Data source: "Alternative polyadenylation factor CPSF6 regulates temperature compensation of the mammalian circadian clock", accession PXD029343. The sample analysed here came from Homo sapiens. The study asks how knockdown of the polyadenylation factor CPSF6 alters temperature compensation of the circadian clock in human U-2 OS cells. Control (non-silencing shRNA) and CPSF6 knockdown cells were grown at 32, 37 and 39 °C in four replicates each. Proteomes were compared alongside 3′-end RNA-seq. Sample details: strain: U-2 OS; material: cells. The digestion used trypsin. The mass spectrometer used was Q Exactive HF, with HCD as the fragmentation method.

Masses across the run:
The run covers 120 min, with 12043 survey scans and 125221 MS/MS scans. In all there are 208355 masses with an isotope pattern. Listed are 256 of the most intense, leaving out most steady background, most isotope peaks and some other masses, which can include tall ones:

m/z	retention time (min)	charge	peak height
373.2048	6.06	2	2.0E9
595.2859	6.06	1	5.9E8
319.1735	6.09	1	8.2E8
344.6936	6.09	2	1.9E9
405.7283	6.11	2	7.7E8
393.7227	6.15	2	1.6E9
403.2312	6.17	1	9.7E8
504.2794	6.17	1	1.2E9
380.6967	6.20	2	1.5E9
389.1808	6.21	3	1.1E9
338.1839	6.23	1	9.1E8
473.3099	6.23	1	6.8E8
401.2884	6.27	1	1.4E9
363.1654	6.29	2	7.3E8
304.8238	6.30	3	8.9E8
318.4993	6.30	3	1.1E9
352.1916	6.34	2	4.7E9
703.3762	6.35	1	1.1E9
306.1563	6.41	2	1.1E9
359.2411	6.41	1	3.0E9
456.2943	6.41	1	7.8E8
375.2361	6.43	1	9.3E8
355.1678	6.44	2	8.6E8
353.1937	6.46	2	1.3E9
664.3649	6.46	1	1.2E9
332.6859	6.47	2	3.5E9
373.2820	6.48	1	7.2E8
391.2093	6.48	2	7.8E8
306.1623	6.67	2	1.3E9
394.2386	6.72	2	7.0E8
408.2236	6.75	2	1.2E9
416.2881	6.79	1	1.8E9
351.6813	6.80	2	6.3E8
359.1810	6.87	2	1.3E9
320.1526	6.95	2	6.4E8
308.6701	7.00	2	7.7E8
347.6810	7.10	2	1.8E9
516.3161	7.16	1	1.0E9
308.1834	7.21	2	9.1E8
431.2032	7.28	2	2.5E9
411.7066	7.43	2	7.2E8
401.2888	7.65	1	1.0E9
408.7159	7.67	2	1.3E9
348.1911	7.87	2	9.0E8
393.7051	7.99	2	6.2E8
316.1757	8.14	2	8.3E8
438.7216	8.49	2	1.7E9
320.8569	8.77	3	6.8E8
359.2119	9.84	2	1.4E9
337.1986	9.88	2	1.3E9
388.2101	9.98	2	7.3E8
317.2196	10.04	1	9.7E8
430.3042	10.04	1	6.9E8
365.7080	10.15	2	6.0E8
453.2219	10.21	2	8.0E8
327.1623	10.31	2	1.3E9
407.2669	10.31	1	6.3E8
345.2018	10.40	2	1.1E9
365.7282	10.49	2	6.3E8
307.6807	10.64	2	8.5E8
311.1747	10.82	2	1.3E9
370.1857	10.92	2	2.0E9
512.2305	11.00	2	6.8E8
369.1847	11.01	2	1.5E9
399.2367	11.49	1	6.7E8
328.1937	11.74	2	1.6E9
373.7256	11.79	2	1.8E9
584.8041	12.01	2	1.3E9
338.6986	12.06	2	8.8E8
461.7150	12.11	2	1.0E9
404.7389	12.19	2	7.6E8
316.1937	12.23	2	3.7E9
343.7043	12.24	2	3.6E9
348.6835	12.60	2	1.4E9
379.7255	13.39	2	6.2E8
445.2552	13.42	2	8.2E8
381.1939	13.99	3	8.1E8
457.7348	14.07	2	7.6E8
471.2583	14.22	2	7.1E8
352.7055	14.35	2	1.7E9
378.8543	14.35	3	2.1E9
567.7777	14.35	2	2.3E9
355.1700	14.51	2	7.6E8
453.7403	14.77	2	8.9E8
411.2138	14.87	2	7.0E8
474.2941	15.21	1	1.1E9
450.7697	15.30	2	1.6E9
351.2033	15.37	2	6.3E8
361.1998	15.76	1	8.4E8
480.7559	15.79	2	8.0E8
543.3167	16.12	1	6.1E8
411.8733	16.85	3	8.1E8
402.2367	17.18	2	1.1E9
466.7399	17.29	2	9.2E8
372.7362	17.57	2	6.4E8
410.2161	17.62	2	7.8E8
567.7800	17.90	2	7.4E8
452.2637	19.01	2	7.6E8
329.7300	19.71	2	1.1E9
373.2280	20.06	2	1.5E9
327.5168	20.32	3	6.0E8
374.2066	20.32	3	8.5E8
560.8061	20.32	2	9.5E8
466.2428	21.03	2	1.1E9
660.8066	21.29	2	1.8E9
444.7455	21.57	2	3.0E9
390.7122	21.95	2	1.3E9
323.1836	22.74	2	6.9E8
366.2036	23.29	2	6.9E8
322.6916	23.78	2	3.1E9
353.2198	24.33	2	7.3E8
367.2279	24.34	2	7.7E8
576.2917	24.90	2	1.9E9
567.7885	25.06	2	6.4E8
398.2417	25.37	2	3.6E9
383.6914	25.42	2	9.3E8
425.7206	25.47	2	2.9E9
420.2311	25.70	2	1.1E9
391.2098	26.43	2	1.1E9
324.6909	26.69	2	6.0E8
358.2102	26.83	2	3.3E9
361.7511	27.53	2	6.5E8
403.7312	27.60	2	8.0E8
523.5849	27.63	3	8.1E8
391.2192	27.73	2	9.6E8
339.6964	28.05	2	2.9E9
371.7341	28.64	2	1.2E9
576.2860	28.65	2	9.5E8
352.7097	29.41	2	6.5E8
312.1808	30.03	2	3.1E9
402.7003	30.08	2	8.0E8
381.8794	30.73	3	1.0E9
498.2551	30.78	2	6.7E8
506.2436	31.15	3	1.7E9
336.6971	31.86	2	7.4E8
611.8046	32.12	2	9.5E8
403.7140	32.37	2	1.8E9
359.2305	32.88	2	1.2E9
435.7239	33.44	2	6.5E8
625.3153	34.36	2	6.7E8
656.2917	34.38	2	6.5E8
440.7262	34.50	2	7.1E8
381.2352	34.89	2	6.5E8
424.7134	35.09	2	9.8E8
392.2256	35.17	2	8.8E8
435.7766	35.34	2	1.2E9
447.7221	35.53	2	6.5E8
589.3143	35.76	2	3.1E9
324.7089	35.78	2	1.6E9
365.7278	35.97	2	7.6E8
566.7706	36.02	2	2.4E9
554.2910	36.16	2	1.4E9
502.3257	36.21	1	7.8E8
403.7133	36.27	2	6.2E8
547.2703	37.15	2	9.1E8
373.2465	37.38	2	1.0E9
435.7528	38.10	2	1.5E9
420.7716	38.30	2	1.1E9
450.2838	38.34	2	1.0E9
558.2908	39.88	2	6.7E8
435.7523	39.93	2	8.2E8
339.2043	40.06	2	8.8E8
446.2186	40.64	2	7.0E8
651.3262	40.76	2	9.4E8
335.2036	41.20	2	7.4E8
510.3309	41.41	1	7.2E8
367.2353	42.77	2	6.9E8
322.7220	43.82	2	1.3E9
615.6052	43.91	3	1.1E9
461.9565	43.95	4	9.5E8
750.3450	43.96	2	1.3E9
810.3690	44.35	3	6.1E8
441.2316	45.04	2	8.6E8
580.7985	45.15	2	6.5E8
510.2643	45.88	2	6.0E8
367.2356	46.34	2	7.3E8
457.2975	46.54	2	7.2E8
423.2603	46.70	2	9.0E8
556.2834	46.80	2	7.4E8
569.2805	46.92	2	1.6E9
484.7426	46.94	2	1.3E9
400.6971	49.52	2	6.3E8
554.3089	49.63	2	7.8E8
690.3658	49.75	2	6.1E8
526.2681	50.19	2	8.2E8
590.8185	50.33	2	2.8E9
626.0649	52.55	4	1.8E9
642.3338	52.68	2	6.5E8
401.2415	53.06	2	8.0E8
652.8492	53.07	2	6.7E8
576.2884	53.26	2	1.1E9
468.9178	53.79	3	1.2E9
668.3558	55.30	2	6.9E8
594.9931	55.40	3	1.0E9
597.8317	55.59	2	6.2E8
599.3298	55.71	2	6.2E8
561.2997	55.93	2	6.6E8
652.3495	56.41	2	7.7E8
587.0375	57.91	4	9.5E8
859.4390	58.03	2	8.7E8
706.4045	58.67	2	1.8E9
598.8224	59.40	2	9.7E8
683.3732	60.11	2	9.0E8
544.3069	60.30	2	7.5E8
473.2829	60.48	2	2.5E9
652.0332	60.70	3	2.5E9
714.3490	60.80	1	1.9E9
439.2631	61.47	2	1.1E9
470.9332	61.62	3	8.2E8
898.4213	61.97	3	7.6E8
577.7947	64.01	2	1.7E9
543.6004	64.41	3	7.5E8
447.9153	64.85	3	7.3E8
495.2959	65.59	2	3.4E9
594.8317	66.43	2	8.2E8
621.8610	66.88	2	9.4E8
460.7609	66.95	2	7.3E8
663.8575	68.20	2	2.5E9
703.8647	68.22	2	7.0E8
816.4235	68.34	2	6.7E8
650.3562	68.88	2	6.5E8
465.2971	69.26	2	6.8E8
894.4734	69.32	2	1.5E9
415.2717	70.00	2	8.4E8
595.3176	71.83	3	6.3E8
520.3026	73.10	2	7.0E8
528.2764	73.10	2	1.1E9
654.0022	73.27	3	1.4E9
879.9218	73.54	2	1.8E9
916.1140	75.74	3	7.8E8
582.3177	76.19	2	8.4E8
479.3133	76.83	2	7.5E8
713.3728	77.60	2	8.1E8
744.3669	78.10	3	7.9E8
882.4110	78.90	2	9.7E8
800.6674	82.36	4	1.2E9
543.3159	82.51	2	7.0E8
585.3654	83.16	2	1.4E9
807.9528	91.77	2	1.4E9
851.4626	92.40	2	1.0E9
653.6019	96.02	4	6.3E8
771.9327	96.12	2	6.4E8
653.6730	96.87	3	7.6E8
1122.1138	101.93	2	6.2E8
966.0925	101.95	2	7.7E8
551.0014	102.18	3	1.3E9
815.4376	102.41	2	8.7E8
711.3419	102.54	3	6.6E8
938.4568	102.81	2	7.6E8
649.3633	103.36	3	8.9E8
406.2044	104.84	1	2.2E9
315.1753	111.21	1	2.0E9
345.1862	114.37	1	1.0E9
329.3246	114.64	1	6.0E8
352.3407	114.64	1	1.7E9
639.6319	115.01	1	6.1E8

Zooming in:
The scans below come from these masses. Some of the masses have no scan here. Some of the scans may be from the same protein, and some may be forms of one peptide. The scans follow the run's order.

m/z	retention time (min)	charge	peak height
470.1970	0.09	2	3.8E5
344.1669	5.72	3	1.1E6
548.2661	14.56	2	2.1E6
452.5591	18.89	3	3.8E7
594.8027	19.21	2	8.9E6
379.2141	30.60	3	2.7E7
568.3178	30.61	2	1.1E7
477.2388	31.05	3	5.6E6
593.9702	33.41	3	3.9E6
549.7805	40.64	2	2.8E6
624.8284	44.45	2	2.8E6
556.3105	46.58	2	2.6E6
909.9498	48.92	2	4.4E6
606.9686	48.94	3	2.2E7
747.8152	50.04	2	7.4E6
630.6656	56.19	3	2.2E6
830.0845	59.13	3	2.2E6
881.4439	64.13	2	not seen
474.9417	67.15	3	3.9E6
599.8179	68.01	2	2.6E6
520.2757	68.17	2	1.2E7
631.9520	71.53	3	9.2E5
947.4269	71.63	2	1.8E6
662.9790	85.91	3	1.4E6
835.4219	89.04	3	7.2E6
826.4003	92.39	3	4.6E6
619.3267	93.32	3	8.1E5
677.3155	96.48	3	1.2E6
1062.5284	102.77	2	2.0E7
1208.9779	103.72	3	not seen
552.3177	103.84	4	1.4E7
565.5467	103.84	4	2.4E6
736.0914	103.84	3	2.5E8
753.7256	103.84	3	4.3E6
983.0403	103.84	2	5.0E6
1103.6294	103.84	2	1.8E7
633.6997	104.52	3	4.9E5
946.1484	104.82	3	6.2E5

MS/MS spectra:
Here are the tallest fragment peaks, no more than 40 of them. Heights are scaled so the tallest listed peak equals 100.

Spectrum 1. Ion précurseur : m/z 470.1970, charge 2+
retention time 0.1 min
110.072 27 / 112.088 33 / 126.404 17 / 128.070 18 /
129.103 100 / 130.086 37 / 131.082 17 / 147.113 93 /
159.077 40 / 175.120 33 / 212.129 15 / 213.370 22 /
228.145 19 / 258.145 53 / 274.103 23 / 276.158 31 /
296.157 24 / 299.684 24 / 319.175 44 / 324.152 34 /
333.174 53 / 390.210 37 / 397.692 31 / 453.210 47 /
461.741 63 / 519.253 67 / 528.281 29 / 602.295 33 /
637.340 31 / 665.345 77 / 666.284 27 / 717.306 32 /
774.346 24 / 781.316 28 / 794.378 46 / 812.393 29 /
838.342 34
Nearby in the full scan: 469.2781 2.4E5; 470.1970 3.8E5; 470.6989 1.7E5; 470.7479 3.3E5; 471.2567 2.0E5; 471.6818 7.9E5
Fragment assignments:
ion	m/z
immonium R-NH3	112.09
a2	131.08
b2	159.08
y1	175.12
b3	274.10
y3	390.21
y4	519.25
y5	666.28
y6	781.32
y7	838.34
Candidate sequences:
* TGDM[+15.9949]ESQR, 99%
Protein: Tubulin-specific chaperone C (TBCC, Q15814)

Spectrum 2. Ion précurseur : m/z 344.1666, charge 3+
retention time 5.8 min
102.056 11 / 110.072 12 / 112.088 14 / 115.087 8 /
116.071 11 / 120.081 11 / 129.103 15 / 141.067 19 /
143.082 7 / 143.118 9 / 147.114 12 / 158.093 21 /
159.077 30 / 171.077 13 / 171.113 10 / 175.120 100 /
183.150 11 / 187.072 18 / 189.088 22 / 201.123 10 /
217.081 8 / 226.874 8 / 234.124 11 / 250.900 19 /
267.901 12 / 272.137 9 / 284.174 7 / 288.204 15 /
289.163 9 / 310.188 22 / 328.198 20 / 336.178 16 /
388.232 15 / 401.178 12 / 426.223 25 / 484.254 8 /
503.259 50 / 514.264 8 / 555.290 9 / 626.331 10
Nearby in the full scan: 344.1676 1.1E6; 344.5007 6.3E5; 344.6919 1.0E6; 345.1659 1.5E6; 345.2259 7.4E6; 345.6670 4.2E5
Fragment assignments:
ion	m/z
immonium E	102.06
immonium H	110.07
y1-H2O	129.10
y1	147.11
a2	189.09
b2	217.08
y2	284.17
y4	484.25
y5	555.29
y6	626.33
Candidate sequences:
* SESTAAAEHK, 90%
Protein: Phosphoenolpyruvate carboxykinase [GTP], mitochondrial (PCK2, Q16822)

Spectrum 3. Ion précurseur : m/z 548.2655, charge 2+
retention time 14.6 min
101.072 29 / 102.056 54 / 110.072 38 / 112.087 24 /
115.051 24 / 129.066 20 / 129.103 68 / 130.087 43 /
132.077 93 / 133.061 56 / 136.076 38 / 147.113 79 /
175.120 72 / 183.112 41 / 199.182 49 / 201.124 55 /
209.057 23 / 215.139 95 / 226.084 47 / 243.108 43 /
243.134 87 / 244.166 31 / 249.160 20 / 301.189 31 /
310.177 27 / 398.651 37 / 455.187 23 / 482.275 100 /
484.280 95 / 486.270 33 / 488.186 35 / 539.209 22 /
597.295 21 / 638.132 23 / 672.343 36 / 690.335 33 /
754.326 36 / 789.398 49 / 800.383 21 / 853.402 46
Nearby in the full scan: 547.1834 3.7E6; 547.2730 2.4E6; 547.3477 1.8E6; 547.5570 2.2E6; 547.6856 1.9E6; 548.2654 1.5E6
Fragment assignments:
ion	m/z
immonium Q	101.07
immonium E	102.06
y1-H2O	129.10
y1-NH3	130.09
y1	147.11
a2	215.14
b2	243.13
y3-CH4SO	301.19
y6	754.33
y7-CH4SO	789.40
y7	853.40
Candidate sequences:
* LEVNM[+15.9949]QAM[+15.9949]K, 90%
Protein: Myosin-10 (MYH10, P35580)

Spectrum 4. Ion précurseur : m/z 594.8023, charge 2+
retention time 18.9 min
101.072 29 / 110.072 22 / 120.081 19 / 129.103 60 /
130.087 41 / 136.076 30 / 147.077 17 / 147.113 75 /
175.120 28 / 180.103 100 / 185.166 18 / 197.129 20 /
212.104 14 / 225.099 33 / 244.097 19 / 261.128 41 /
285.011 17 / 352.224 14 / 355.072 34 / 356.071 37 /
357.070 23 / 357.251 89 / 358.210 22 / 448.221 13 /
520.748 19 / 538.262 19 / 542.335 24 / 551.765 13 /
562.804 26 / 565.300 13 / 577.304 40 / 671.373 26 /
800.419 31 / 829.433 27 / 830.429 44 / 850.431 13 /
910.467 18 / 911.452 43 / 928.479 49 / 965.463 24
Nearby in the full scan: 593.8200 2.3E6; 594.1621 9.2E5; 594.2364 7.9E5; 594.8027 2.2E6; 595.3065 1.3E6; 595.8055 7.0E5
Fragment assignments:
ion	m/z
immonium Q	101.07
y1-H2O	129.10
y1-NH3	130.09
y1	147.11
b2-CH4SO	197.13
b2	261.13
y3	357.25
y9++	538.26
y5	542.34
parent-CH4SO++	562.80
y6	671.37
y7	800.42
y8-H2O	910.47
y8-NH3	911.45
y8	928.48
Candidate sequences:
* IM[+15.9949]QEEGQPLK, 99%
Protein: PAT complex subunit CCDC47 (CCDC47, Q96A33)

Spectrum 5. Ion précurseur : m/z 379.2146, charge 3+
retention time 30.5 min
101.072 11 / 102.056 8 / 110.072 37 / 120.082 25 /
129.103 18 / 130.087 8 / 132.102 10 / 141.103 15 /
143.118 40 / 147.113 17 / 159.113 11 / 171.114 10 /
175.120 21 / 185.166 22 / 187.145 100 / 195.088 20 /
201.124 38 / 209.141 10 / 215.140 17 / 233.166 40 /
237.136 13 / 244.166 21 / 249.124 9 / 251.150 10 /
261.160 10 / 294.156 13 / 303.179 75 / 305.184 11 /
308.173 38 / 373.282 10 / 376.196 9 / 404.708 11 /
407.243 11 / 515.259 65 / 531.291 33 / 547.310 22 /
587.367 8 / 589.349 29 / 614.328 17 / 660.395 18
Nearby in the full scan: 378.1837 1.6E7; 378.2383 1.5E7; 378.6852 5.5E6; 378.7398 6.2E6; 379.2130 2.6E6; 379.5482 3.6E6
Fragment assignments:
ion	m/z
immonium Q	101.07
immonium H	110.07
y1	175.12
a2	187.15
b2	215.14
y4-H2O++	249.12
internal-GHV	294.16
y2	303.18
internal-IGH	308.17
y6++	376.20
y7++	404.71
internal-IGHV	407.24
y4	515.26
y5	614.33
Candidate sequences:
* TLIGHVPDQR, 99%
Protein: Phosphoenolpyruvate carboxykinase [GTP], mitochondrial (PCK2, Q16822)

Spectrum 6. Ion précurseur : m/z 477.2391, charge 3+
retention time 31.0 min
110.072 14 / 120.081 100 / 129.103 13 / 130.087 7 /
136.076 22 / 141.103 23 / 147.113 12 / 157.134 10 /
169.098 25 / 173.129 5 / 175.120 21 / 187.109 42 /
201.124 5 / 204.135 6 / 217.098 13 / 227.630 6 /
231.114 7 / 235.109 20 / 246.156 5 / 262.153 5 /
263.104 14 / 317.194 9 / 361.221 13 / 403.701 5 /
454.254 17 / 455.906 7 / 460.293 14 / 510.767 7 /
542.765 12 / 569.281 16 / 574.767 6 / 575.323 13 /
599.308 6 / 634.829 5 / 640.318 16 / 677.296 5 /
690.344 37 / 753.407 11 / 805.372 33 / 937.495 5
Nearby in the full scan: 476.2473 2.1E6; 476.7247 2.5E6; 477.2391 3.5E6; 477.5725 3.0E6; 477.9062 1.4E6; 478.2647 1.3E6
Fragment assignments:
ion	m/z
immonium H	110.07
a2	141.10
b2	169.10
y1	175.12
y4++	227.63
y2	246.16
y3	317.19
y4	454.25
parent-CH4SO+++	455.91
y10-CH4SO++	542.77
y5	569.28
y10++	574.77
y6	640.32
b6	677.30
y7	753.41
y9-CH4SO	937.50
Candidate sequences:
* PAIM[+15.9949]TM[+15.9949]LADHAAR, 99%
Protein: Exportin-1 (XPO1, O14980)
Probable co-eluting peptide: FDDDVVSR/2 at m/z 476.72, with y2 262.15, b2 263.10, y3 361.22, y4 460.29, y6 690.34, y7 805.37

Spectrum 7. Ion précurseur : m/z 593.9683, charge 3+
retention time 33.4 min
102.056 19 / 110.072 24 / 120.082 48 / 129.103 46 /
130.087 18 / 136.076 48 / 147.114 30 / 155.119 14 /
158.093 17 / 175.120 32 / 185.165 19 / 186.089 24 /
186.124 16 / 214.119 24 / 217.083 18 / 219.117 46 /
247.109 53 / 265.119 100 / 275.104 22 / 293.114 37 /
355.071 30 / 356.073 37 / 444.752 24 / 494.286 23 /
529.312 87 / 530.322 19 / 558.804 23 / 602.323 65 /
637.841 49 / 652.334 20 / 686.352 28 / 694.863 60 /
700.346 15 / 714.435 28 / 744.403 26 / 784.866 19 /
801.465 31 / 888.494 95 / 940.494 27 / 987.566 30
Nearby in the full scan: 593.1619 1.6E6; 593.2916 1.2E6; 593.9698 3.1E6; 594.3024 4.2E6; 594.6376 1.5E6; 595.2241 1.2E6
Fragment assignments:
ion	m/z
a1	102.06
immonium Y	136.08
y1-NH3	158.09
y1	175.12
internal-NA	186.09
internal-GK	186.12
internal-VN	214.12
internal-SE	217.08
a2	265.12
b2-H2O	275.10
b2	293.11
y9++	444.75
y10++	494.29
y5	529.31
y11++	558.80
y12++	602.32
y13++	637.84
y14-NH3++	686.35
y14++	694.86
y7	714.44
y15++	744.40
y8	801.47
y9	888.49
y10	987.57
Candidate sequences:
* EYVNASEVSSGKPVSAR, 99%
Protein: Zinc finger protein 185 (ZNF185, O15231)

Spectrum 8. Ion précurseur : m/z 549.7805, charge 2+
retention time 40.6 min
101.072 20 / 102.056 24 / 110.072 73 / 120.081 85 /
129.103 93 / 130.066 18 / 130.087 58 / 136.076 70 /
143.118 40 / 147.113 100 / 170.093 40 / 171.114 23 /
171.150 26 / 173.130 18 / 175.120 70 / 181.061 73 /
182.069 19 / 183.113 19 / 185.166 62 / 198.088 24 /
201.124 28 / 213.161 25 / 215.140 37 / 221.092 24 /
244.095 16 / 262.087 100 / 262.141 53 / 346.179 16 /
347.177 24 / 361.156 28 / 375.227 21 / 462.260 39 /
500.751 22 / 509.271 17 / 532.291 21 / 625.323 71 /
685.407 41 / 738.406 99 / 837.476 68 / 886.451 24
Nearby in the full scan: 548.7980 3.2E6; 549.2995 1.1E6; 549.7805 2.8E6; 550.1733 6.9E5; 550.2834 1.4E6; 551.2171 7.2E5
Fragment assignments:
ion	m/z
y1-H2O	129.10
y1-NH3	130.09
immonium Y	136.08
y1	147.11
internal-SI-CO	173.13
internal-SI-H2O	183.11
internal-VI-CO	185.17
b2-CH4SO	198.09
internal-SI	201.12
internal-VI	213.16
b2	262.09
y2	262.14
b3	361.16
y3	375.23
y4	462.26
y5	625.32
y6	738.41
y7	837.48
Candidate sequences:
* NM[+15.9949]VIYSIDK, 99%
Protein: PAT complex subunit CCDC47 (CCDC47, Q96A33)

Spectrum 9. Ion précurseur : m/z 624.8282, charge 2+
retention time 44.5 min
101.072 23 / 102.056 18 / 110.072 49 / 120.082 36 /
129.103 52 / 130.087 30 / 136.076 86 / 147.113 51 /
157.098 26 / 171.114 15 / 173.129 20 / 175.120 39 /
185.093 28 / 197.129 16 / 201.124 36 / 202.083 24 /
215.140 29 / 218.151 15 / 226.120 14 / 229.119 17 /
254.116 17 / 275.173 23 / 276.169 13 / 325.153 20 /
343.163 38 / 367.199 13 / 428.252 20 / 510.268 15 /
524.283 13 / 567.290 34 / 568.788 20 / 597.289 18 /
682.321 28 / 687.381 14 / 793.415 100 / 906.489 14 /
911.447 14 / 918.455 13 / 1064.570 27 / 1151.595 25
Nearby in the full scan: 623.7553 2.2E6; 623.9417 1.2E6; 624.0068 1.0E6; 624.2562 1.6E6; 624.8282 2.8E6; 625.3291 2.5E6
Fragment assignments:
ion	m/z
y1-H2O	129.10
y1-NH3	130.09
immonium Y	136.08
y1	147.11
a2	157.10
internal-VT-CO	173.13
b2	185.09
internal-PV	197.13
internal-VT	201.12
b3-H2O	254.12
b4-H2O	325.15
b4	343.16
y11-H2O++	567.29
y5	597.29
y7	793.42
y8	906.49
y10	1064.57
y11	1151.60
Candidate sequences:
* PSSALPVTAYDK, 99%
Protein: ADP-ribosylation factor-binding protein GGA3 (GGA3, Q9NZ52)

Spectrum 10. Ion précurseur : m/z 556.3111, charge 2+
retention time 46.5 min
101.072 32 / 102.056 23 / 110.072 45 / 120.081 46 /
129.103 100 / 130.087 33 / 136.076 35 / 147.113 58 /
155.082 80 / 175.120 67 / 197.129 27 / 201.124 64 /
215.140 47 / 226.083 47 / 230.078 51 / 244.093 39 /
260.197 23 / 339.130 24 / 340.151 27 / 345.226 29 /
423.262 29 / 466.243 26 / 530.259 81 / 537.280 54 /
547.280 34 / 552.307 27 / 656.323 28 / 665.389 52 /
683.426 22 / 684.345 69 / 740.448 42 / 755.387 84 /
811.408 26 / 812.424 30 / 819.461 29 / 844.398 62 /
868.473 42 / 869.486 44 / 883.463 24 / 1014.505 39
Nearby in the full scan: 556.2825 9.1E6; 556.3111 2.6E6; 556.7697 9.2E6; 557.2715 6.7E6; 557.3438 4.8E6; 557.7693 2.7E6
Fragment assignments:
ion	m/z
immonium Q	101.07
a1	102.06
y1	175.12
a2	215.14
y3	345.23
y6	683.43
y7	740.45
y8	869.49
Candidate sequences:
* ELEGPQIAVR, 99%
Protein: ADP-ribosylation factor-binding protein GGA3 (GGA3, Q9NZ52)
Probable co-eluting peptide: DNAM[+15.9949]LEYLK/2 at m/z 556.77, with y1 147.11, b2 230.08, y2 260.20, y3 423.26, y4 552.31, y5 665.39, y6 812.42, y7 883.46

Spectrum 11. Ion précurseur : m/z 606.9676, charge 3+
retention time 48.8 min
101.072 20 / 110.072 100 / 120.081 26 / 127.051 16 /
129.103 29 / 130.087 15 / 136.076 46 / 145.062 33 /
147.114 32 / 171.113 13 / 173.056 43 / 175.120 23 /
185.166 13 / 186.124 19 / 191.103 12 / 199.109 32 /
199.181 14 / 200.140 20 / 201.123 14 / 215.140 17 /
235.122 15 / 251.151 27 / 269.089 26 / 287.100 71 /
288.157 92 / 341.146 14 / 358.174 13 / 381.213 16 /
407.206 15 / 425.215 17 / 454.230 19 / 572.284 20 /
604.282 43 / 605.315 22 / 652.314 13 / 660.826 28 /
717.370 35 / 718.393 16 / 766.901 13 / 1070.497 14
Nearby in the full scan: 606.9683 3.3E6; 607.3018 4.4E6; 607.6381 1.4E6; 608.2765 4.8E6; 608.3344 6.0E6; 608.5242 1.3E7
Fragment assignments:
ion	m/z
immonium Q	101.07
immonium H	110.07
a2	145.06
internal-PT-CO	171.11
b2	173.06
y2	191.10
internal-PT	199.11
internal-HP	235.12
internal-LH	251.15
b3-H2O	269.09
b3	287.10
y3	288.16
y4-H2O	407.21
y4	425.22
y10-CH4SO++	572.28
y10++	604.28
y11-NH3++	652.31
y11++	660.83
y12++	717.37
y13++	766.90
y9	1070.50
Candidate sequences:
* DGNVLLHEM[+15.9949]QIQHPTA, 99%
Protein: T-complex protein 1 subunit zeta (CCT6A, P40227)

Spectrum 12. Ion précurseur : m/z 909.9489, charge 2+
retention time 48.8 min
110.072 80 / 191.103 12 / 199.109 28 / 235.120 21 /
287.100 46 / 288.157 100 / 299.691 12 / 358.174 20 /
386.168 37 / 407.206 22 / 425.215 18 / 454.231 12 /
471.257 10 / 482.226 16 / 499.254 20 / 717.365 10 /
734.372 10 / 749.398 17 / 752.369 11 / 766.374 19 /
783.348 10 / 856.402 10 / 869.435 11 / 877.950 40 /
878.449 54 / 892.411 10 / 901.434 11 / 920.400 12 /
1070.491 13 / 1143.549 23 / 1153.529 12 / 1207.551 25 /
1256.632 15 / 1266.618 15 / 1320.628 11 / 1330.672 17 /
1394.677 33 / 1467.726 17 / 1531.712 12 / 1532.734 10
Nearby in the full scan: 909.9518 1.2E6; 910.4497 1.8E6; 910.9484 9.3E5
Same neutral mass as scan 11, at another charge and at about the same time. Recurring here: that scan's b3, y2, y3, y4, y9 and y12++.
Fragment assignments:
ion	m/z
immonium H	110.07
y2	191.10
internal-PT	199.11
internal-HP	235.12
b3	287.10
y3	288.16
a4	358.17
b4	386.17
y4-H2O	407.21
y4	425.22
a5	471.26
b5-NH3	482.23
b5	499.25
y12++	717.37
b7	749.40
b13++	766.37
b15-H2O++	856.40
parent-CH4SO++	877.95
b8	878.45
parent-NH3++	901.43
y9	1070.49
y10-CH4SO	1143.55
b10	1153.53
y10	1207.55
b11	1266.62
y11	1320.63
b12-CH4SO	1330.67
b12	1394.68
b13	1531.71
Candidate sequences:
* DGNVLLHEM[+15.9949]QIQHPTA, 99%
Protein: T-complex protein 1 subunit zeta (CCT6A, P40227)

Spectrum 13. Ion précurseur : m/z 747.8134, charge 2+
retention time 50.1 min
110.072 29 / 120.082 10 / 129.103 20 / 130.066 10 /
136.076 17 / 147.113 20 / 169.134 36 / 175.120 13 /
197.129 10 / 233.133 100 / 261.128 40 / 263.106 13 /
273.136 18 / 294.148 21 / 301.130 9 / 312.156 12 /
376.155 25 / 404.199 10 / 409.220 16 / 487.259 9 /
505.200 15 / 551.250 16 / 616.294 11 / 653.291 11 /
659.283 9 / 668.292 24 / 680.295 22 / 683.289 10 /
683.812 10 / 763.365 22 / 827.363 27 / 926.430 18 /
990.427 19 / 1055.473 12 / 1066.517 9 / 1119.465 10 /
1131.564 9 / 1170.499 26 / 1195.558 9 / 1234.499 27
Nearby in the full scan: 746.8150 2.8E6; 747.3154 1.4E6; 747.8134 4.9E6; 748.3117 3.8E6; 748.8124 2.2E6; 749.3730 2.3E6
Fragment assignments:
ion	m/z
immonium F	120.08
y1-H2O	129.10
immonium Y	136.08
y1	147.11
b2-CH4SO	197.13
a2	233.13
b2	261.13
y2	294.15
b3-CH4SO	312.16
b3	376.16
y3-H2O	404.20
b4	505.20
y4	551.25
y5-CH4SO	616.29
y5	680.30
y6-CH4SO	763.37
y6	827.36
y7-CH4SO	926.43
y7	990.43
y8-CH4SO	1055.47
y8	1119.47
y9-CH4SO	1170.50
y9	1234.50
Candidate sequences:
* M[+15.9949]LDEYFEEQM[+15.9949]K, 99%
Protein: Probable ATP-dependent RNA helicase DDX27 (DDX27, Q96GQ7)

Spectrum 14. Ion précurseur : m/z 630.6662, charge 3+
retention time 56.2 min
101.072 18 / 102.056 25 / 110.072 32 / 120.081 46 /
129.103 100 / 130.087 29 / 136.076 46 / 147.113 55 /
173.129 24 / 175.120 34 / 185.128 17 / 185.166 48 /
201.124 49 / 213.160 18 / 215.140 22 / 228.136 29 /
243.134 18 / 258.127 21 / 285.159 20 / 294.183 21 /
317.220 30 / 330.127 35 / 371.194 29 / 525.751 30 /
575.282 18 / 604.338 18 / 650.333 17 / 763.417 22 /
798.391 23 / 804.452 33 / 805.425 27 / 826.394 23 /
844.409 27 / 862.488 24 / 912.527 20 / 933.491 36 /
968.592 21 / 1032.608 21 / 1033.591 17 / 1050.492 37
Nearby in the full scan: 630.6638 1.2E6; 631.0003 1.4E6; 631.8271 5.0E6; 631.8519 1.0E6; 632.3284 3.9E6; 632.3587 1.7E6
Fragment assignments:
ion	m/z
immonium E	102.06
y1-H2O	129.10
y1-NH3	130.09
y1	147.11
y5	604.34
y7	804.45
b8-H2O	826.39
b8	844.41
y8	933.49
Candidate sequences:
* KVDDDLGTIESLEEAKK, 90%
Protein: Myosin-10 (MYH10, P35580)

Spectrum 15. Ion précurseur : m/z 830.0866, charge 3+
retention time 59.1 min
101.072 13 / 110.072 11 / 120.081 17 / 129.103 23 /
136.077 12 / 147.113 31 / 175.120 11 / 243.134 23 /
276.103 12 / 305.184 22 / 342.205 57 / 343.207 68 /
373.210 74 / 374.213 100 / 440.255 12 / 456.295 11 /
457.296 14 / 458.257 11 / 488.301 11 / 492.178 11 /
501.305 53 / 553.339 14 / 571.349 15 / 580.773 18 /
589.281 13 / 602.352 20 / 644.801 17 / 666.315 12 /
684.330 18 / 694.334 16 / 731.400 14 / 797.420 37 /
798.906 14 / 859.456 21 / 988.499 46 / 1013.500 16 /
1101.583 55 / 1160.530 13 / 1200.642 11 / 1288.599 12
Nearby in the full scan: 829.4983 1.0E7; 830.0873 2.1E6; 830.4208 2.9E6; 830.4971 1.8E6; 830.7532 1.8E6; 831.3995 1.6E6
Fragment assignments:
ion	m/z
immonium Q	101.07
immonium H	110.07
y1-H2O	129.10
y1	147.11
internal-IE	243.13
internal-M[+15.9949]Q	276.10
y3	305.18
internal-VIE	342.21
internal-SEM[+15.9949]Q	492.18
y5	501.31
b11++	580.77
y6	602.35
b12++	644.80
b7	684.33
b13++	694.33
y7	731.40
b8	797.42
y8	859.46
y9	988.50
b10	1013.50
y10	1101.58
b11	1160.53
y11	1200.64
b12	1288.60
Candidate sequences:
* SSVSHSVLSEM[+15.9949]QVIEQETPVSAK, 99%
Protein: ADP-ribosylation factor GTPase-activating protein 2 (ARFGAP2, Q8N6H7)

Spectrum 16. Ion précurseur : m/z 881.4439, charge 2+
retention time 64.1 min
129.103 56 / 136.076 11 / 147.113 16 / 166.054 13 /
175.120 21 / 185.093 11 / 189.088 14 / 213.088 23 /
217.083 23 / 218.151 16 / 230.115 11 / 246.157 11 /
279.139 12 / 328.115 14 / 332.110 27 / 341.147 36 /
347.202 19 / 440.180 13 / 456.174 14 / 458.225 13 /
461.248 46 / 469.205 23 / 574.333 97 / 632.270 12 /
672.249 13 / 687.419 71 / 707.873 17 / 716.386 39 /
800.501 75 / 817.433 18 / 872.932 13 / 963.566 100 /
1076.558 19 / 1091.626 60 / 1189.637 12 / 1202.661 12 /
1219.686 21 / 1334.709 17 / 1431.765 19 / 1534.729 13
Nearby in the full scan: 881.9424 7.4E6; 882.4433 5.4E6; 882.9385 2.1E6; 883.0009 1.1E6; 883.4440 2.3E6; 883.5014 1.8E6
Fragment assignments:
ion	m/z
y1-H2O	129.10
y1	147.11
y2	218.15
b4	458.23
parent-NH3++	872.93
y10	1076.56
y11	1189.64
y14	1534.73
Candidate sequences:
* KVDDDLGTIESLEEAK, 90%
Protein: Myosin-10 (MYH10, P35580)

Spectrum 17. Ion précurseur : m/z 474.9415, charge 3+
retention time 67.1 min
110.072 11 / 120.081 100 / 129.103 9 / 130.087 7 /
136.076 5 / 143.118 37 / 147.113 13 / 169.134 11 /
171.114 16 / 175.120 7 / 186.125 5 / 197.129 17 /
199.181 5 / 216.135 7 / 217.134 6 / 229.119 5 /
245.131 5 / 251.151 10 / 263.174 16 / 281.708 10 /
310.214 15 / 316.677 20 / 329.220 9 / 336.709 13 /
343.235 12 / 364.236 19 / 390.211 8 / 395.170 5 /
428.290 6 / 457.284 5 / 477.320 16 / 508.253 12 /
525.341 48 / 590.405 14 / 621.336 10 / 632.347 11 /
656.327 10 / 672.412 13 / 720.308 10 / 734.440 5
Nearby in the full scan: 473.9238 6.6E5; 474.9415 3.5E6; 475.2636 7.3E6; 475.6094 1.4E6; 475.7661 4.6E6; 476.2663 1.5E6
Fragment assignments:
ion	m/z
immonium H	110.07
y1-H2O	129.10
y1-NH3	130.09
y1	147.11
a2	199.18
y3	343.24
b3	364.24
b4	477.32
b5	590.41
y6-CH4SO	656.33
Candidate sequences:
* LLHLLLDDM[+15.9949]PVK, 85%
Protein: Nuclear pore complex protein Nup205 (NUP205, Q92621)

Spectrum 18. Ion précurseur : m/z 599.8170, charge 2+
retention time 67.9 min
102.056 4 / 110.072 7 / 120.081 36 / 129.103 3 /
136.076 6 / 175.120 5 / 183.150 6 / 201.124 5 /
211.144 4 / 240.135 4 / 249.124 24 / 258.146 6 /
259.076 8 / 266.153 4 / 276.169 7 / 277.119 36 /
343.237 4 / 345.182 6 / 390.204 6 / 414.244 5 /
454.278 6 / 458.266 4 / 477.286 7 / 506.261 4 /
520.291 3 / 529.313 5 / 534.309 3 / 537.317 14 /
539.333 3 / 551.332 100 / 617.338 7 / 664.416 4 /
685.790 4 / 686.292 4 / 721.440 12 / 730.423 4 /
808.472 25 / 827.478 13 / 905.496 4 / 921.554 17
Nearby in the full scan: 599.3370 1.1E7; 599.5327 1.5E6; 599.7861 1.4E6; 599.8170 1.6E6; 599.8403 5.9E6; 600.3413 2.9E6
Fragment assignments:
ion	m/z
y1	175.12
b2	259.08
y7++	414.24
y5	617.34
y6	730.42
y7	827.48
Candidate sequences:
* [-17.0265]-QM[+15.9949]LPLNTNIR, 90%
Protein: Exportin-1 (XPO1, O14980)

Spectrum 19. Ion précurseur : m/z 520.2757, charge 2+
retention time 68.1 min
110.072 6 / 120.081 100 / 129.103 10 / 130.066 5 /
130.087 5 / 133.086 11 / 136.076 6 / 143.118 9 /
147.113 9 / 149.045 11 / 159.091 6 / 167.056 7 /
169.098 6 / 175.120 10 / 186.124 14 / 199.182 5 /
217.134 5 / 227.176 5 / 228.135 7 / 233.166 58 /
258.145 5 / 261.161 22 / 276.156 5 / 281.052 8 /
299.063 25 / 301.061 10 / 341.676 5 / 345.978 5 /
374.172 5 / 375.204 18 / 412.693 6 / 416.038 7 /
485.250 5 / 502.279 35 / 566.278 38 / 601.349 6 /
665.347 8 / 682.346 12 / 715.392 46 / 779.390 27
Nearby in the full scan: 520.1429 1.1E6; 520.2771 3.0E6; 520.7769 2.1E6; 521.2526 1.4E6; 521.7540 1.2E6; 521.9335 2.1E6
Fragment assignments:
ion	m/z
immonium F	120.08
y1	175.12
internal-LN	228.14
a2	233.17
b2	261.16
b3	375.20
y4-CH4SO	502.28
y4	566.28
y5-CH4SO	601.35
y5	665.35
y6-CH4SO	715.39
y6	779.39
Candidate sequences:
* FLNVPM[+15.9949]FR, 99%
Protein: Exportin-1 (XPO1, O14980)

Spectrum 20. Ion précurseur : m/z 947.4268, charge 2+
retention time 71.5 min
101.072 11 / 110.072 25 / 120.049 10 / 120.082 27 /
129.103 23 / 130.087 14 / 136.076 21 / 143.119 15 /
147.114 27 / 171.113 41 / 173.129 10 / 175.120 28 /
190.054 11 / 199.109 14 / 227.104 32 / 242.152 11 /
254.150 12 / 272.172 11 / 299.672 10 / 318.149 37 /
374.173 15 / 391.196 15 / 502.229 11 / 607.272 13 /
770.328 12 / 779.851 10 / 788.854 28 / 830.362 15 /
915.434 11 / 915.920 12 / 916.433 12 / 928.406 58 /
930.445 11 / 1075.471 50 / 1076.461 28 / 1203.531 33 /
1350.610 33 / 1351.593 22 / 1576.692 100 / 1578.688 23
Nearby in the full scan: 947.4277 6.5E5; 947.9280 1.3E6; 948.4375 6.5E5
Fragment assignments:
ion	m/z
immonium Q	101.07
immonium F	120.08
immonium Y	136.08
a2	143.12
b2	171.11
y1	175.12
internal-PE-CO	199.11
internal-PE	227.10
b3-CH4SO	254.15
b3	318.15
y3-NH3	374.17
y3	391.20
y4-H2O	502.23
y5	607.27
y6	770.33
y13-H2O++	779.85
y13++	788.85
y8	928.41
y9	1075.47
y10	1203.53
y11	1350.61
y13	1576.69
Candidate sequences:
* GLM[+15.9949]PEFQFGTYSESER, 99%
Protein: Lipid scramblase CLPTM1L (CLPTM1L, Q96KA5)

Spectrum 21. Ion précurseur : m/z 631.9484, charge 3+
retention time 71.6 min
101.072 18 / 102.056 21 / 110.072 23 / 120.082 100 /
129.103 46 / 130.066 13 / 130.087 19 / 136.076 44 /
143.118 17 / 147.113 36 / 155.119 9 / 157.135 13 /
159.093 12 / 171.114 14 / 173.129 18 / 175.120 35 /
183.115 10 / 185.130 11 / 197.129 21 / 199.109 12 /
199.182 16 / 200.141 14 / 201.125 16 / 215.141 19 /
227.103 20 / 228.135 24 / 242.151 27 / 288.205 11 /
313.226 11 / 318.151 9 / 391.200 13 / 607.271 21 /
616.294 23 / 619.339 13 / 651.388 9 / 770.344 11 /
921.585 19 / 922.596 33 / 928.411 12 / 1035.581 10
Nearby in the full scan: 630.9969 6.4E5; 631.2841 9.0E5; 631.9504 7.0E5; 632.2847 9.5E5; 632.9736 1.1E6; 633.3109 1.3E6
Same neutral mass as scan 20, in a different charge state and at about the same time. Recurring here: scan 20's b2, b3, y1, y3, y5, y6 and y8.
Fragment assignments:
ion	m/z
immonium Q	101.07
immonium E	102.06
immonium F	120.08
immonium Y	136.08
a2	143.12
b2	171.11
y1	175.12
b3	318.15
y3	391.20
y5	607.27
y6	770.34
y8	928.41
Candidate sequences:
* GLM[+15.9949]PEFQFGTYSESER, 90%
Protein: Lipid scramblase CLPTM1L (CLPTM1L, Q96KA5)

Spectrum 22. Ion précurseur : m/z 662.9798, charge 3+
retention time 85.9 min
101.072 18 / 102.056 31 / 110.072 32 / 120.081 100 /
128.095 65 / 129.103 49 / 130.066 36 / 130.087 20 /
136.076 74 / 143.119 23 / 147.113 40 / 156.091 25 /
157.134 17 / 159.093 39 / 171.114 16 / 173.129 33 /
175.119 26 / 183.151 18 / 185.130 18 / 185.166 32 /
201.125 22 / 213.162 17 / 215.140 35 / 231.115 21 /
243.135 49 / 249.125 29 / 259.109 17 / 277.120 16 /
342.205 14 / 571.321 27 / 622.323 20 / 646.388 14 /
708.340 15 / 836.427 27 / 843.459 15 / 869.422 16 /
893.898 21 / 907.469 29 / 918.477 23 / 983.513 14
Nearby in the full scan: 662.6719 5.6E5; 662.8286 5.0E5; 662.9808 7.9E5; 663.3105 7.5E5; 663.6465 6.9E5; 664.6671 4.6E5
Fragment assignments:
ion	m/z
immonium Q	101.07
a1	102.06
y1-H2O	129.10
y1-NH3	130.09
immonium Y	136.08
y1	147.11
immonium W	159.09
y5	622.32
y7	836.43
y8-CH4SO	843.46
y8	907.47
Candidate sequences:
* EGTYDGSWALADVM[+15.9949]SQLK, 60%
Protein: Probable ATP-dependent RNA helicase DDX27 (DDX27, Q96GQ7), if the peptide is right

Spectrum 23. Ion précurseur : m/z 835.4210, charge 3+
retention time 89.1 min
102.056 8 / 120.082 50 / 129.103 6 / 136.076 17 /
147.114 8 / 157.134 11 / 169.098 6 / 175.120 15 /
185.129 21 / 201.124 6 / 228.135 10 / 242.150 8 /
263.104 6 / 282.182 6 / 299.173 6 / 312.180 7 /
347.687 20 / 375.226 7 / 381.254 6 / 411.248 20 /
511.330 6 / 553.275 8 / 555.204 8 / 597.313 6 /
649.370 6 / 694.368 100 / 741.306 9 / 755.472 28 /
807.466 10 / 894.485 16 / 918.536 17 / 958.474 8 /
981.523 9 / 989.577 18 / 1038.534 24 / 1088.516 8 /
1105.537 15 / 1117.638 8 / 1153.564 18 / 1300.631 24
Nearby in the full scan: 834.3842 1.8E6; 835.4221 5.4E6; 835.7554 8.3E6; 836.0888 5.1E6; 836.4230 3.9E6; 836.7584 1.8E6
Fragment assignments:
ion	m/z
immonium F	120.08
a2	157.13
internal-PA	169.10
y1	175.12
b2	185.13
internal-SL	201.12
internal-LN	228.14
internal-FD	263.10
internal-LPA	282.18
internal-ALN	299.17
y2	312.18
y6++	347.69
y3	411.25
b5	511.33
y5	597.31
y6	694.37
y8	894.49
b9	958.47
y9	981.52
y10	1038.53
b10-NH3	1088.52
b10	1105.54
y11	1153.56
y12	1300.63
Candidate sequences:
* LALNVM[+15.9949]ADNFVFDGSSLPADVHR, 99%
Protein: Lipid scramblase CLPTM1L (CLPTM1L, Q96KA5)

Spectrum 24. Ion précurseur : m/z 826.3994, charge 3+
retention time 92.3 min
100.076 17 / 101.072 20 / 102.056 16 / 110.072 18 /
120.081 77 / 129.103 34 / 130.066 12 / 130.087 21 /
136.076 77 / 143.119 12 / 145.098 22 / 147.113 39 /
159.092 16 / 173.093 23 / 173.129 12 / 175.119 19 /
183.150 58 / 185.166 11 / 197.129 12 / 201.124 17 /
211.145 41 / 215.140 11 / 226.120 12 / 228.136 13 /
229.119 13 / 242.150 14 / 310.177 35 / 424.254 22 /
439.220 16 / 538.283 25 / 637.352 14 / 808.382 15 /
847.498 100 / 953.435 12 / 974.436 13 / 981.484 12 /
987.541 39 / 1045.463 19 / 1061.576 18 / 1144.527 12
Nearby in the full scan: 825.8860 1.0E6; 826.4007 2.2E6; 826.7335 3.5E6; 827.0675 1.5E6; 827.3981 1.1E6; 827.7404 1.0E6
Fragment assignments:
ion	m/z
immonium Q	101.07
immonium E	102.06
immonium H	110.07
immonium F	120.08
y1-H2O	129.10
y2-NH3++	130.07
y1-NH3	130.09
immonium Y	136.08
y1	147.11
immonium W	159.09
y3-H2O++	173.09
y8-NH3	953.44
b7	974.44
b8	1045.46
b9	1144.53
Candidate sequences:
* FWIHM[+15.9949]QDAVYSLQQFGFSEK, 60%
Protein: Lipid scramblase CLPTM1L (CLPTM1L, Q96KA5), if the peptide is right

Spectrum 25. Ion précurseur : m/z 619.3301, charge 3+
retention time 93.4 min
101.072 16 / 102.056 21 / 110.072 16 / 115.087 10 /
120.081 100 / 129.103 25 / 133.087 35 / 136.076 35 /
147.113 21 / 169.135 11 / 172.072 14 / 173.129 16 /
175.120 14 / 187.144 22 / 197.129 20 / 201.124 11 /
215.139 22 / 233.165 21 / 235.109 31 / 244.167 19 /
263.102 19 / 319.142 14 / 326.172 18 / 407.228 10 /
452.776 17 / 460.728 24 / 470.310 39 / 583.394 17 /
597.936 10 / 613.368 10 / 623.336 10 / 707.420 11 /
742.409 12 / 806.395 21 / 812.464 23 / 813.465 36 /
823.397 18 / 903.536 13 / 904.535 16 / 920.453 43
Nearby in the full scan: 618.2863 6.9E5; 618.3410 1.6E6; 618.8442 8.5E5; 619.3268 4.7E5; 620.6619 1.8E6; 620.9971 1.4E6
Fragment assignments:
ion	m/z
immonium F	120.08
y1-H2O	129.10
immonium Y	136.08
y1	147.11
a2	187.14
b2-H2O	197.13
b2	215.14
y2	244.17
y3	407.23
y9++	460.73
y8	823.40
y9	920.45
Candidate sequences:
* TLLFTFNVPGSGNTYPK, 90%
Protein: PAT complex subunit CCDC47 (CCDC47, Q96A33)

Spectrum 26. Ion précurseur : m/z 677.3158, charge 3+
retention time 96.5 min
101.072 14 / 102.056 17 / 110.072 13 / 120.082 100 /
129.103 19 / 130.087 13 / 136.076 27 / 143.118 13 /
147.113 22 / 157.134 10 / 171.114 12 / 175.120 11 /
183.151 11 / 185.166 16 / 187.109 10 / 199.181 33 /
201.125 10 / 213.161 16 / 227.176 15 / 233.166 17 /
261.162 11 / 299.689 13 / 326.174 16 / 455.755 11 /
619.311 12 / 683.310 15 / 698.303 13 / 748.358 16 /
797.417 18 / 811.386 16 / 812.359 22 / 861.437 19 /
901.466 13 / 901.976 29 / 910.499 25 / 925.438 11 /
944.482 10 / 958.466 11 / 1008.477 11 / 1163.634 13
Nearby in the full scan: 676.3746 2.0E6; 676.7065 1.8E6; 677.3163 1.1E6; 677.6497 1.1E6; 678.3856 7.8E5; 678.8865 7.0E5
Fragment assignments:
ion	m/z
a1	101.07
immonium E	102.06
immonium F	120.08
y1-H2O	129.10
y1-NH3	130.09
y1	147.11
internal-PID	326.17
y5	683.31
b6	698.30
b7	811.39
y6	812.36
y7	925.44
b8	958.47
y8-CH4SO	1008.48
Candidate sequences:
* QDEPIDLFM[+15.9949]IEIM[+31.9898]EMK, 30%
* QDEPIDLFM[+15.9949]IEIMEM[+31.9898]K, 10%
Protein: T-complex protein 1 subunit zeta (CCT6A, P40227), if the peptide is right

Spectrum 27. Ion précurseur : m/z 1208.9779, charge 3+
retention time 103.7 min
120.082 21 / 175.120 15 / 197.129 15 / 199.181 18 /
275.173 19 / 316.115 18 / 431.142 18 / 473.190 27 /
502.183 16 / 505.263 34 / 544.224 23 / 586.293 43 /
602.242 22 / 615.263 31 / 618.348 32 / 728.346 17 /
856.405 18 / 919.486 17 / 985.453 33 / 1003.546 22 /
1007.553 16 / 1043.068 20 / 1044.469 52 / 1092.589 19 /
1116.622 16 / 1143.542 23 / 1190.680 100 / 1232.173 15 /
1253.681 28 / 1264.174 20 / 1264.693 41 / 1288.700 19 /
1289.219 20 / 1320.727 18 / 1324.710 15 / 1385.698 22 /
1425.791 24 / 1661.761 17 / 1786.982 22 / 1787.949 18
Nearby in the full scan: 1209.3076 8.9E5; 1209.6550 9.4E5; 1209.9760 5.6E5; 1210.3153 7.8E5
Fragment assignments:
ion	m/z
immonium F	120.08
internal-PV	197.13
a2	199.18
y2	275.17
internal-DEA	316.12
internal-DDEA	431.14
internal-LDDE	473.19
y4	505.26
y5	618.35
b7	728.35
b8	856.41
b9	985.45
y9	1003.55
y19++	1007.55
y20++	1043.07
y21++	1092.59
y10	1116.62
y23++	1190.68
y11	1253.68
y24++	1264.17
y25++	1320.73
y12	1324.71
y13	1425.79
y16	1786.98
Candidate sequences:
* ILDDEAAQELM[+15.9949]PVVAGAVFTLTAHLSQAVLTEQK, 99%
Protein: Nuclear pore complex protein Nup205 (NUP205, Q92621)

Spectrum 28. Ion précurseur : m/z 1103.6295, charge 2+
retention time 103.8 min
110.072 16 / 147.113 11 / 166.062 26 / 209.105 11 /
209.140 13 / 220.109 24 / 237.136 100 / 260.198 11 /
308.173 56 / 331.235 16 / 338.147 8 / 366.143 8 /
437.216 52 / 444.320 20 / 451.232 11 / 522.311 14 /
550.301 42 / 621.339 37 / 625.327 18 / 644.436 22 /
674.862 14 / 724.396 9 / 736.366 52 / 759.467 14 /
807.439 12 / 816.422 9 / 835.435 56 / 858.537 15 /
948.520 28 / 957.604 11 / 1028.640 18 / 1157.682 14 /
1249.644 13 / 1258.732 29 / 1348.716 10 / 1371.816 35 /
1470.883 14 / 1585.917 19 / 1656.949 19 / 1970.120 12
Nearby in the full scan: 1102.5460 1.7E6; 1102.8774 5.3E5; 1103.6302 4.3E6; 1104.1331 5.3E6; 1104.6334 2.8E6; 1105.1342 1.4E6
Fragment assignments:
ion	m/z
immonium H	110.07
y1	147.11
internal-HA	209.11
a2	209.14
b2	237.14
y2	260.20
b3	308.17
y3	331.24
internal-HAE	338.15
b4	437.22
y4	444.32
internal-HAEL	451.23
b5	550.30
b6	621.34
b12++	625.33
y6	644.44
b13++	674.86
b14++	724.40
b7	736.37
y7	759.47
a8	807.44
b16-H2O++	816.42
b8	835.44
y8	858.54
b9	948.52
y9	957.60
y10	1028.64
y11	1157.68
b12	1249.64
y12	1258.73
b13	1348.72
y13	1371.82
y14	1470.88
y15	1585.92
y16	1656.95
y19	1970.12
Candidate sequences:
* VHAELADVLTEAVVDSILAIK, 99%
Protein: T-complex protein 1 subunit zeta (CCT6A, P40227)

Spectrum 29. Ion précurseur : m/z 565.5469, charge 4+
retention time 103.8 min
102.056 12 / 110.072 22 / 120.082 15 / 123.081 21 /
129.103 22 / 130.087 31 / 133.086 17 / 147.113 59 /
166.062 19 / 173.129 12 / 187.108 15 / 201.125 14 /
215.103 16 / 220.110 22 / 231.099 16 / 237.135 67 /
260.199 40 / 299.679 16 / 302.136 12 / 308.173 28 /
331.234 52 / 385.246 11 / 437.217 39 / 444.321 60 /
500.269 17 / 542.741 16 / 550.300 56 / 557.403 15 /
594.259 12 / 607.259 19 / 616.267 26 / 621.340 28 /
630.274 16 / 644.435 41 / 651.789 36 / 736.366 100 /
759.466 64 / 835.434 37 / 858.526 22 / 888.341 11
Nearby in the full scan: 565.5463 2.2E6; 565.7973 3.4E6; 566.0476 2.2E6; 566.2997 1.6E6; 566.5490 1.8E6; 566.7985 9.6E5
Relative to scan 28, this peptide measures about 52.91 Da heavier. Recurring here: that scan's b6, y1, y2, y3, y4, y6, y7 and y8. Shifted by that mass, divided by the ion's charge: scan 28's b8 to 888.34, b12++ to 651.79.
Fragment assignments:
ion	m/z
immonium E	102.06
immonium H	110.07
y1-H2O	129.10
y1-NH3	130.09
y1	147.11
internal-SI-CO	173.13
internal-VD-CO	187.11
internal-SI	201.13
internal-VD	215.10
internal-TE	231.10
b2	237.14
y2	260.20
internal-TEA	302.14
b3	308.17
y3	331.23
internal-SILA	385.25
b4	437.22
y4	444.32
b10-H2O++	542.74
b5	550.30
y5	557.40
b11-H2O++	607.26
b11++	616.27
b6	621.34
y6	644.44
b12++	651.79
y7	759.47
y8	858.53
b8	888.34
Candidate sequences:
* VHAELADVLTEAVVDSILAIK and an iron(III) ion in place of three protons (+52.911 Da), position not fixed by the fragments, 90%
Protein: T-complex protein 1 subunit zeta (CCT6A, P40227)

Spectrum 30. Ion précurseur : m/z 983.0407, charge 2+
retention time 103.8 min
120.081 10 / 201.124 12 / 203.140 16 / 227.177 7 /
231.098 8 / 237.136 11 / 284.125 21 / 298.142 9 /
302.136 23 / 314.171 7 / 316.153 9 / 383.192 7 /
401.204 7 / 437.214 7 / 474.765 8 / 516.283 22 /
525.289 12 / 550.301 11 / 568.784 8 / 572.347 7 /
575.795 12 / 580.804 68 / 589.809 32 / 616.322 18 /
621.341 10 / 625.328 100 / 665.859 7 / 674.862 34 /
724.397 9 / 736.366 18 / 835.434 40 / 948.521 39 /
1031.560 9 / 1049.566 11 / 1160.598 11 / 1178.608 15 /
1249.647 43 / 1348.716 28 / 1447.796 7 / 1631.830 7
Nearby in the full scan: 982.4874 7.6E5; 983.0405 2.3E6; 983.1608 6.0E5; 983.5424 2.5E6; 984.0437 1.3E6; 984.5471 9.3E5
Relative to scan 28, the neutral mass is about 241.18 Da lighter. The two peak together, so the shorter may have broken off the longer in the ion source. Recurring here: that scan's b7, b8, b9, b12, b12++, b13, b13++ and b14++. Shifted by that mass: that scan's y4 to 203.14 (y2 here).
Fragment assignments:
ion	m/z
internal-SI	201.12
y2	203.14
internal-IL	227.18
internal-TE	231.10
b2	237.14
internal-TEA-H2O	284.13
internal-DSI-H2O	298.14
internal-TEA	302.14
internal-AEL	314.17
internal-DSI	316.15
internal-TEAV	401.20
b4	437.21
b9++	474.77
b10-H2O++	516.28
b10++	525.29
b5	550.30
b11-H2O++	580.80
b11++	589.81
b12-H2O++	616.32
b6	621.34
b12++	625.33
b13-H2O++	665.86
b13++	674.86
b14++	724.40
b7	736.37
b8	835.43
b9	948.52
b10-H2O	1031.56
b10	1049.57
b11-H2O	1160.60
b11	1178.61
b12	1249.65
b13	1348.72
b14	1447.80
b16-H2O	1631.83
Candidate sequences:
* VHAELADVLTEAVVDSILA, 99%
Protein: T-complex protein 1 subunit zeta (CCT6A, P40227)

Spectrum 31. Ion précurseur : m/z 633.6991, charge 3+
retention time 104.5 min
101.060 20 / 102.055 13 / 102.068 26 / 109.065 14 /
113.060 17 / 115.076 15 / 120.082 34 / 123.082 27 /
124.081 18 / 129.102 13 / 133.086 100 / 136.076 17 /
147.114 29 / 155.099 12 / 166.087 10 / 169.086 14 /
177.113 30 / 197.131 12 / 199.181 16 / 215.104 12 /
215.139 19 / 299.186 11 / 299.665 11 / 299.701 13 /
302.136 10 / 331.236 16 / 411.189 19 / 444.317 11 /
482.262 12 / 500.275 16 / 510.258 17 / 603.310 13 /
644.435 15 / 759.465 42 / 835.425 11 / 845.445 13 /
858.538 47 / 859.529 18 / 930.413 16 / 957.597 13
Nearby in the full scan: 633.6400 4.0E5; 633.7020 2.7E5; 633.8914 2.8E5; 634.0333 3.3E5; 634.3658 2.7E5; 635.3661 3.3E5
Compared with scan 28, this peptide measures about 307.17 Da lighter. Recurring here: that scan's y1, y3, y4, y6, y7, y8 and y9.
Fragment assignments:
ion	m/z
a1	102.06
y1-H2O	129.10
y1	147.11
a2	215.14
internal-TEA	302.14
y3	331.24
b4-H2O	411.19
y4	444.32
b5-H2O	510.26
y6	644.44
y7	759.47
y8	858.54
y9	957.60
Candidate sequences:
* ELADVLTEAVVDSILAIK, 90%
Protein: T-complex protein 1 subunit zeta (CCT6A, P40227)

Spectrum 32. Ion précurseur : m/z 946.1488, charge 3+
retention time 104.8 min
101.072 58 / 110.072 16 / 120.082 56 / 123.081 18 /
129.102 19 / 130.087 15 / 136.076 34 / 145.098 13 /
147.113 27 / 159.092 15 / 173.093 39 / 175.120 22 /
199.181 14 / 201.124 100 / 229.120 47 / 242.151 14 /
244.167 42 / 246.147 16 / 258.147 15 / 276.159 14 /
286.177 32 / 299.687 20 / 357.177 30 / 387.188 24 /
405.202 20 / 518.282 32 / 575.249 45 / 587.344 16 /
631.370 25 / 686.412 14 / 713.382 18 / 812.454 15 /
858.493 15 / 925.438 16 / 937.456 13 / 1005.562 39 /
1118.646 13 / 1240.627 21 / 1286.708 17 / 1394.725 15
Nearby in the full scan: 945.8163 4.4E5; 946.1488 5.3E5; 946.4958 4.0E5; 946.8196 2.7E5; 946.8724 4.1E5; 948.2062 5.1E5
Fragment assignments:
ion	m/z
immonium Q	101.07
immonium F	120.08
y1-H2O	129.10
y1-NH3	130.09
y1	147.11
a2	201.12
b2	229.12
internal-IQ	242.15
y2-H2O	258.15
y2	276.16
b3	357.18
y3-H2O	387.19
y3	405.20
y4	518.28
internal-PFSQD	575.25
y5	631.37
y7	858.49
y8	1005.56
y9	1118.65
y11	1394.73
Candidate sequences:
* DIQPFSQDPTQLAEM[+15.9949]IFNLLLEEK isolated at M+1, 85%
Protein: Signal transducer and activator of transcription 2 (STAT2, P52630)

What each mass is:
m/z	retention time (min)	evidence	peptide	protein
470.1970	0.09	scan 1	TGDM[+15.9949]ESQR	TBCC
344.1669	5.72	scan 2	SESTAAAEHK	PCK2
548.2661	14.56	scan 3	LEVNM[+15.9949]QAM[+15.9949]K	MYH10
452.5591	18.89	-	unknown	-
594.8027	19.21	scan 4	IM[+15.9949]QEEGQPLK	CCDC47
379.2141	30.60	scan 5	TLIGHVPDQR	PCK2
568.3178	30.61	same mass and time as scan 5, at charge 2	TLIGHVPDQR	PCK2
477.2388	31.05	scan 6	PAIM[+15.9949]TM[+15.9949]LADHAAR	XPO1
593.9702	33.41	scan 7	EYVNASEVSSGKPVSAR	ZNF185
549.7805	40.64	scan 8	NM[+15.9949]VIYSIDK	CCDC47
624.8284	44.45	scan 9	PSSALPVTAYDK	GGA3
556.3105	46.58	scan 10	ELEGPQIAVR	GGA3
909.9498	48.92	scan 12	DGNVLLHEM[+15.9949]QIQHPTA	CCT6A
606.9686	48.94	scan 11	DGNVLLHEM[+15.9949]QIQHPTA	CCT6A
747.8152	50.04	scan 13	M[+15.9949]LDEYFEEQM[+15.9949]K	DDX27
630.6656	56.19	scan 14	KVDDDLGTIESLEEAKK	MYH10
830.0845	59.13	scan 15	SSVSHSVLSEM[+15.9949]QVIEQETPVSAK	ARFGAP2
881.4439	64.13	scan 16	KVDDDLGTIESLEEAK	MYH10
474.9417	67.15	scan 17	LLHLLLDDM[+15.9949]PVK	NUP205
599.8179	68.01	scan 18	[-17.0265]-QM[+15.9949]LPLNTNIR	XPO1
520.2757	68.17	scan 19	FLNVPM[+15.9949]FR	XPO1
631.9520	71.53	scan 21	GLM[+15.9949]PEFQFGTYSESER	CLPTM1L
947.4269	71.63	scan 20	GLM[+15.9949]PEFQFGTYSESER	CLPTM1L
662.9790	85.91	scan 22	EGTYDGSWALADVM[+15.9949]SQLK (uncertain)	DDX27, if the peptide is right
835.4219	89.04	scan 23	LALNVM[+15.9949]ADNFVFDGSSLPADVHR	CLPTM1L
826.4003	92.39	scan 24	FWIHM[+15.9949]QDAVYSLQQFGFSEK (uncertain)	CLPTM1L, if the peptide is right
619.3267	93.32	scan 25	TLLFTFNVPGSGNTYPK	CCDC47
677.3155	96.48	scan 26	QDEPIDLFM[+15.9949]IEIM[+31.9898]EMK (only a guess)	CCT6A, if the peptide is right
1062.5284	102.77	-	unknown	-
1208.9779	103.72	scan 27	ILDDEAAQELM[+15.9949]PVVAGAVFTLTAHLSQAVLTEQK	NUP205
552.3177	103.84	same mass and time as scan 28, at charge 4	VHAELADVLTEAVVDSILAIK	CCT6A
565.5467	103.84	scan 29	VHAELADVLTEAVVDSILAIK, carrying an iron(III) ion in place of three protons (+52.911 Da) at an undetermined site	CCT6A
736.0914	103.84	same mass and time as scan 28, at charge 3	VHAELADVLTEAVVDSILAIK	CCT6A
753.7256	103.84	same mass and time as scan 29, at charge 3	VHAELADVLTEAVVDSILAIK with an iron(III) ion in place of three protons (+52.911 Da) (unlocalised)	CCT6A
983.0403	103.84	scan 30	VHAELADVLTEAVVDSILA	CCT6A
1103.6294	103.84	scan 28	VHAELADVLTEAVVDSILAIK	CCT6A
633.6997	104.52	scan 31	ELADVLTEAVVDSILAIK	CCT6A
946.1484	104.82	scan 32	DIQPFSQDPTQLAEM[+15.9949]IFNLLLEEK isolated at M+1	STAT2

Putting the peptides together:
- Scans 2 and 5: 2 peptides of Phosphoenolpyruvate carboxykinase [GTP], mitochondrial (PCK2, Q16822). These scans cover residues 235-244 and 480-489 of its 640 residues.
- Scans 3, 14 and 16: 3 peptides of Myosin-10 (MYH10, P35580). These scans cover residues 1379-1395 and 1565-1573 of its 1976 residues.
- Scans 4, 8 and 25: 3 peptides of PAT complex subunit CCDC47 (CCDC47, Q96A33). These scans cover residues 342-351, 358-374 and 384-392 of its 483 residues.
- Scans 6, 18 and 19: 3 peptides of Exportin-1 (XPO1, O14980). These scans cover residues 2-14, 254-261 and 296-305 of its 1071 residues.
- Scans 9 and 10: 2 peptides of ADP-ribosylation factor-binding protein GGA3 (GGA3, Q9NZ52). These scans cover residues 39-48 and 593-604 of its 723 residues.
- Scans 11, 12, 28, 29, 30 and 31: 4 peptides of T-complex protein 1 subunit zeta (CCT6A, P40227). These scans cover residues 59-74 and 160-180 of its 531 residues. Scan 26 may belong here too.
- Scans 17 and 27: 2 peptides of Nuclear pore complex protein Nup205 (NUP205, Q92621). These scans cover residues 1139-1150 and 1322-1355 of its 2012 residues.
- Scans 20, 21 and 23: 2 peptides of Lipid scramblase CLPTM1L (CLPTM1L, Q96KA5). These scans cover residues 174-196 and 376-391 of its 538 residues. Scan 24 may belong here too.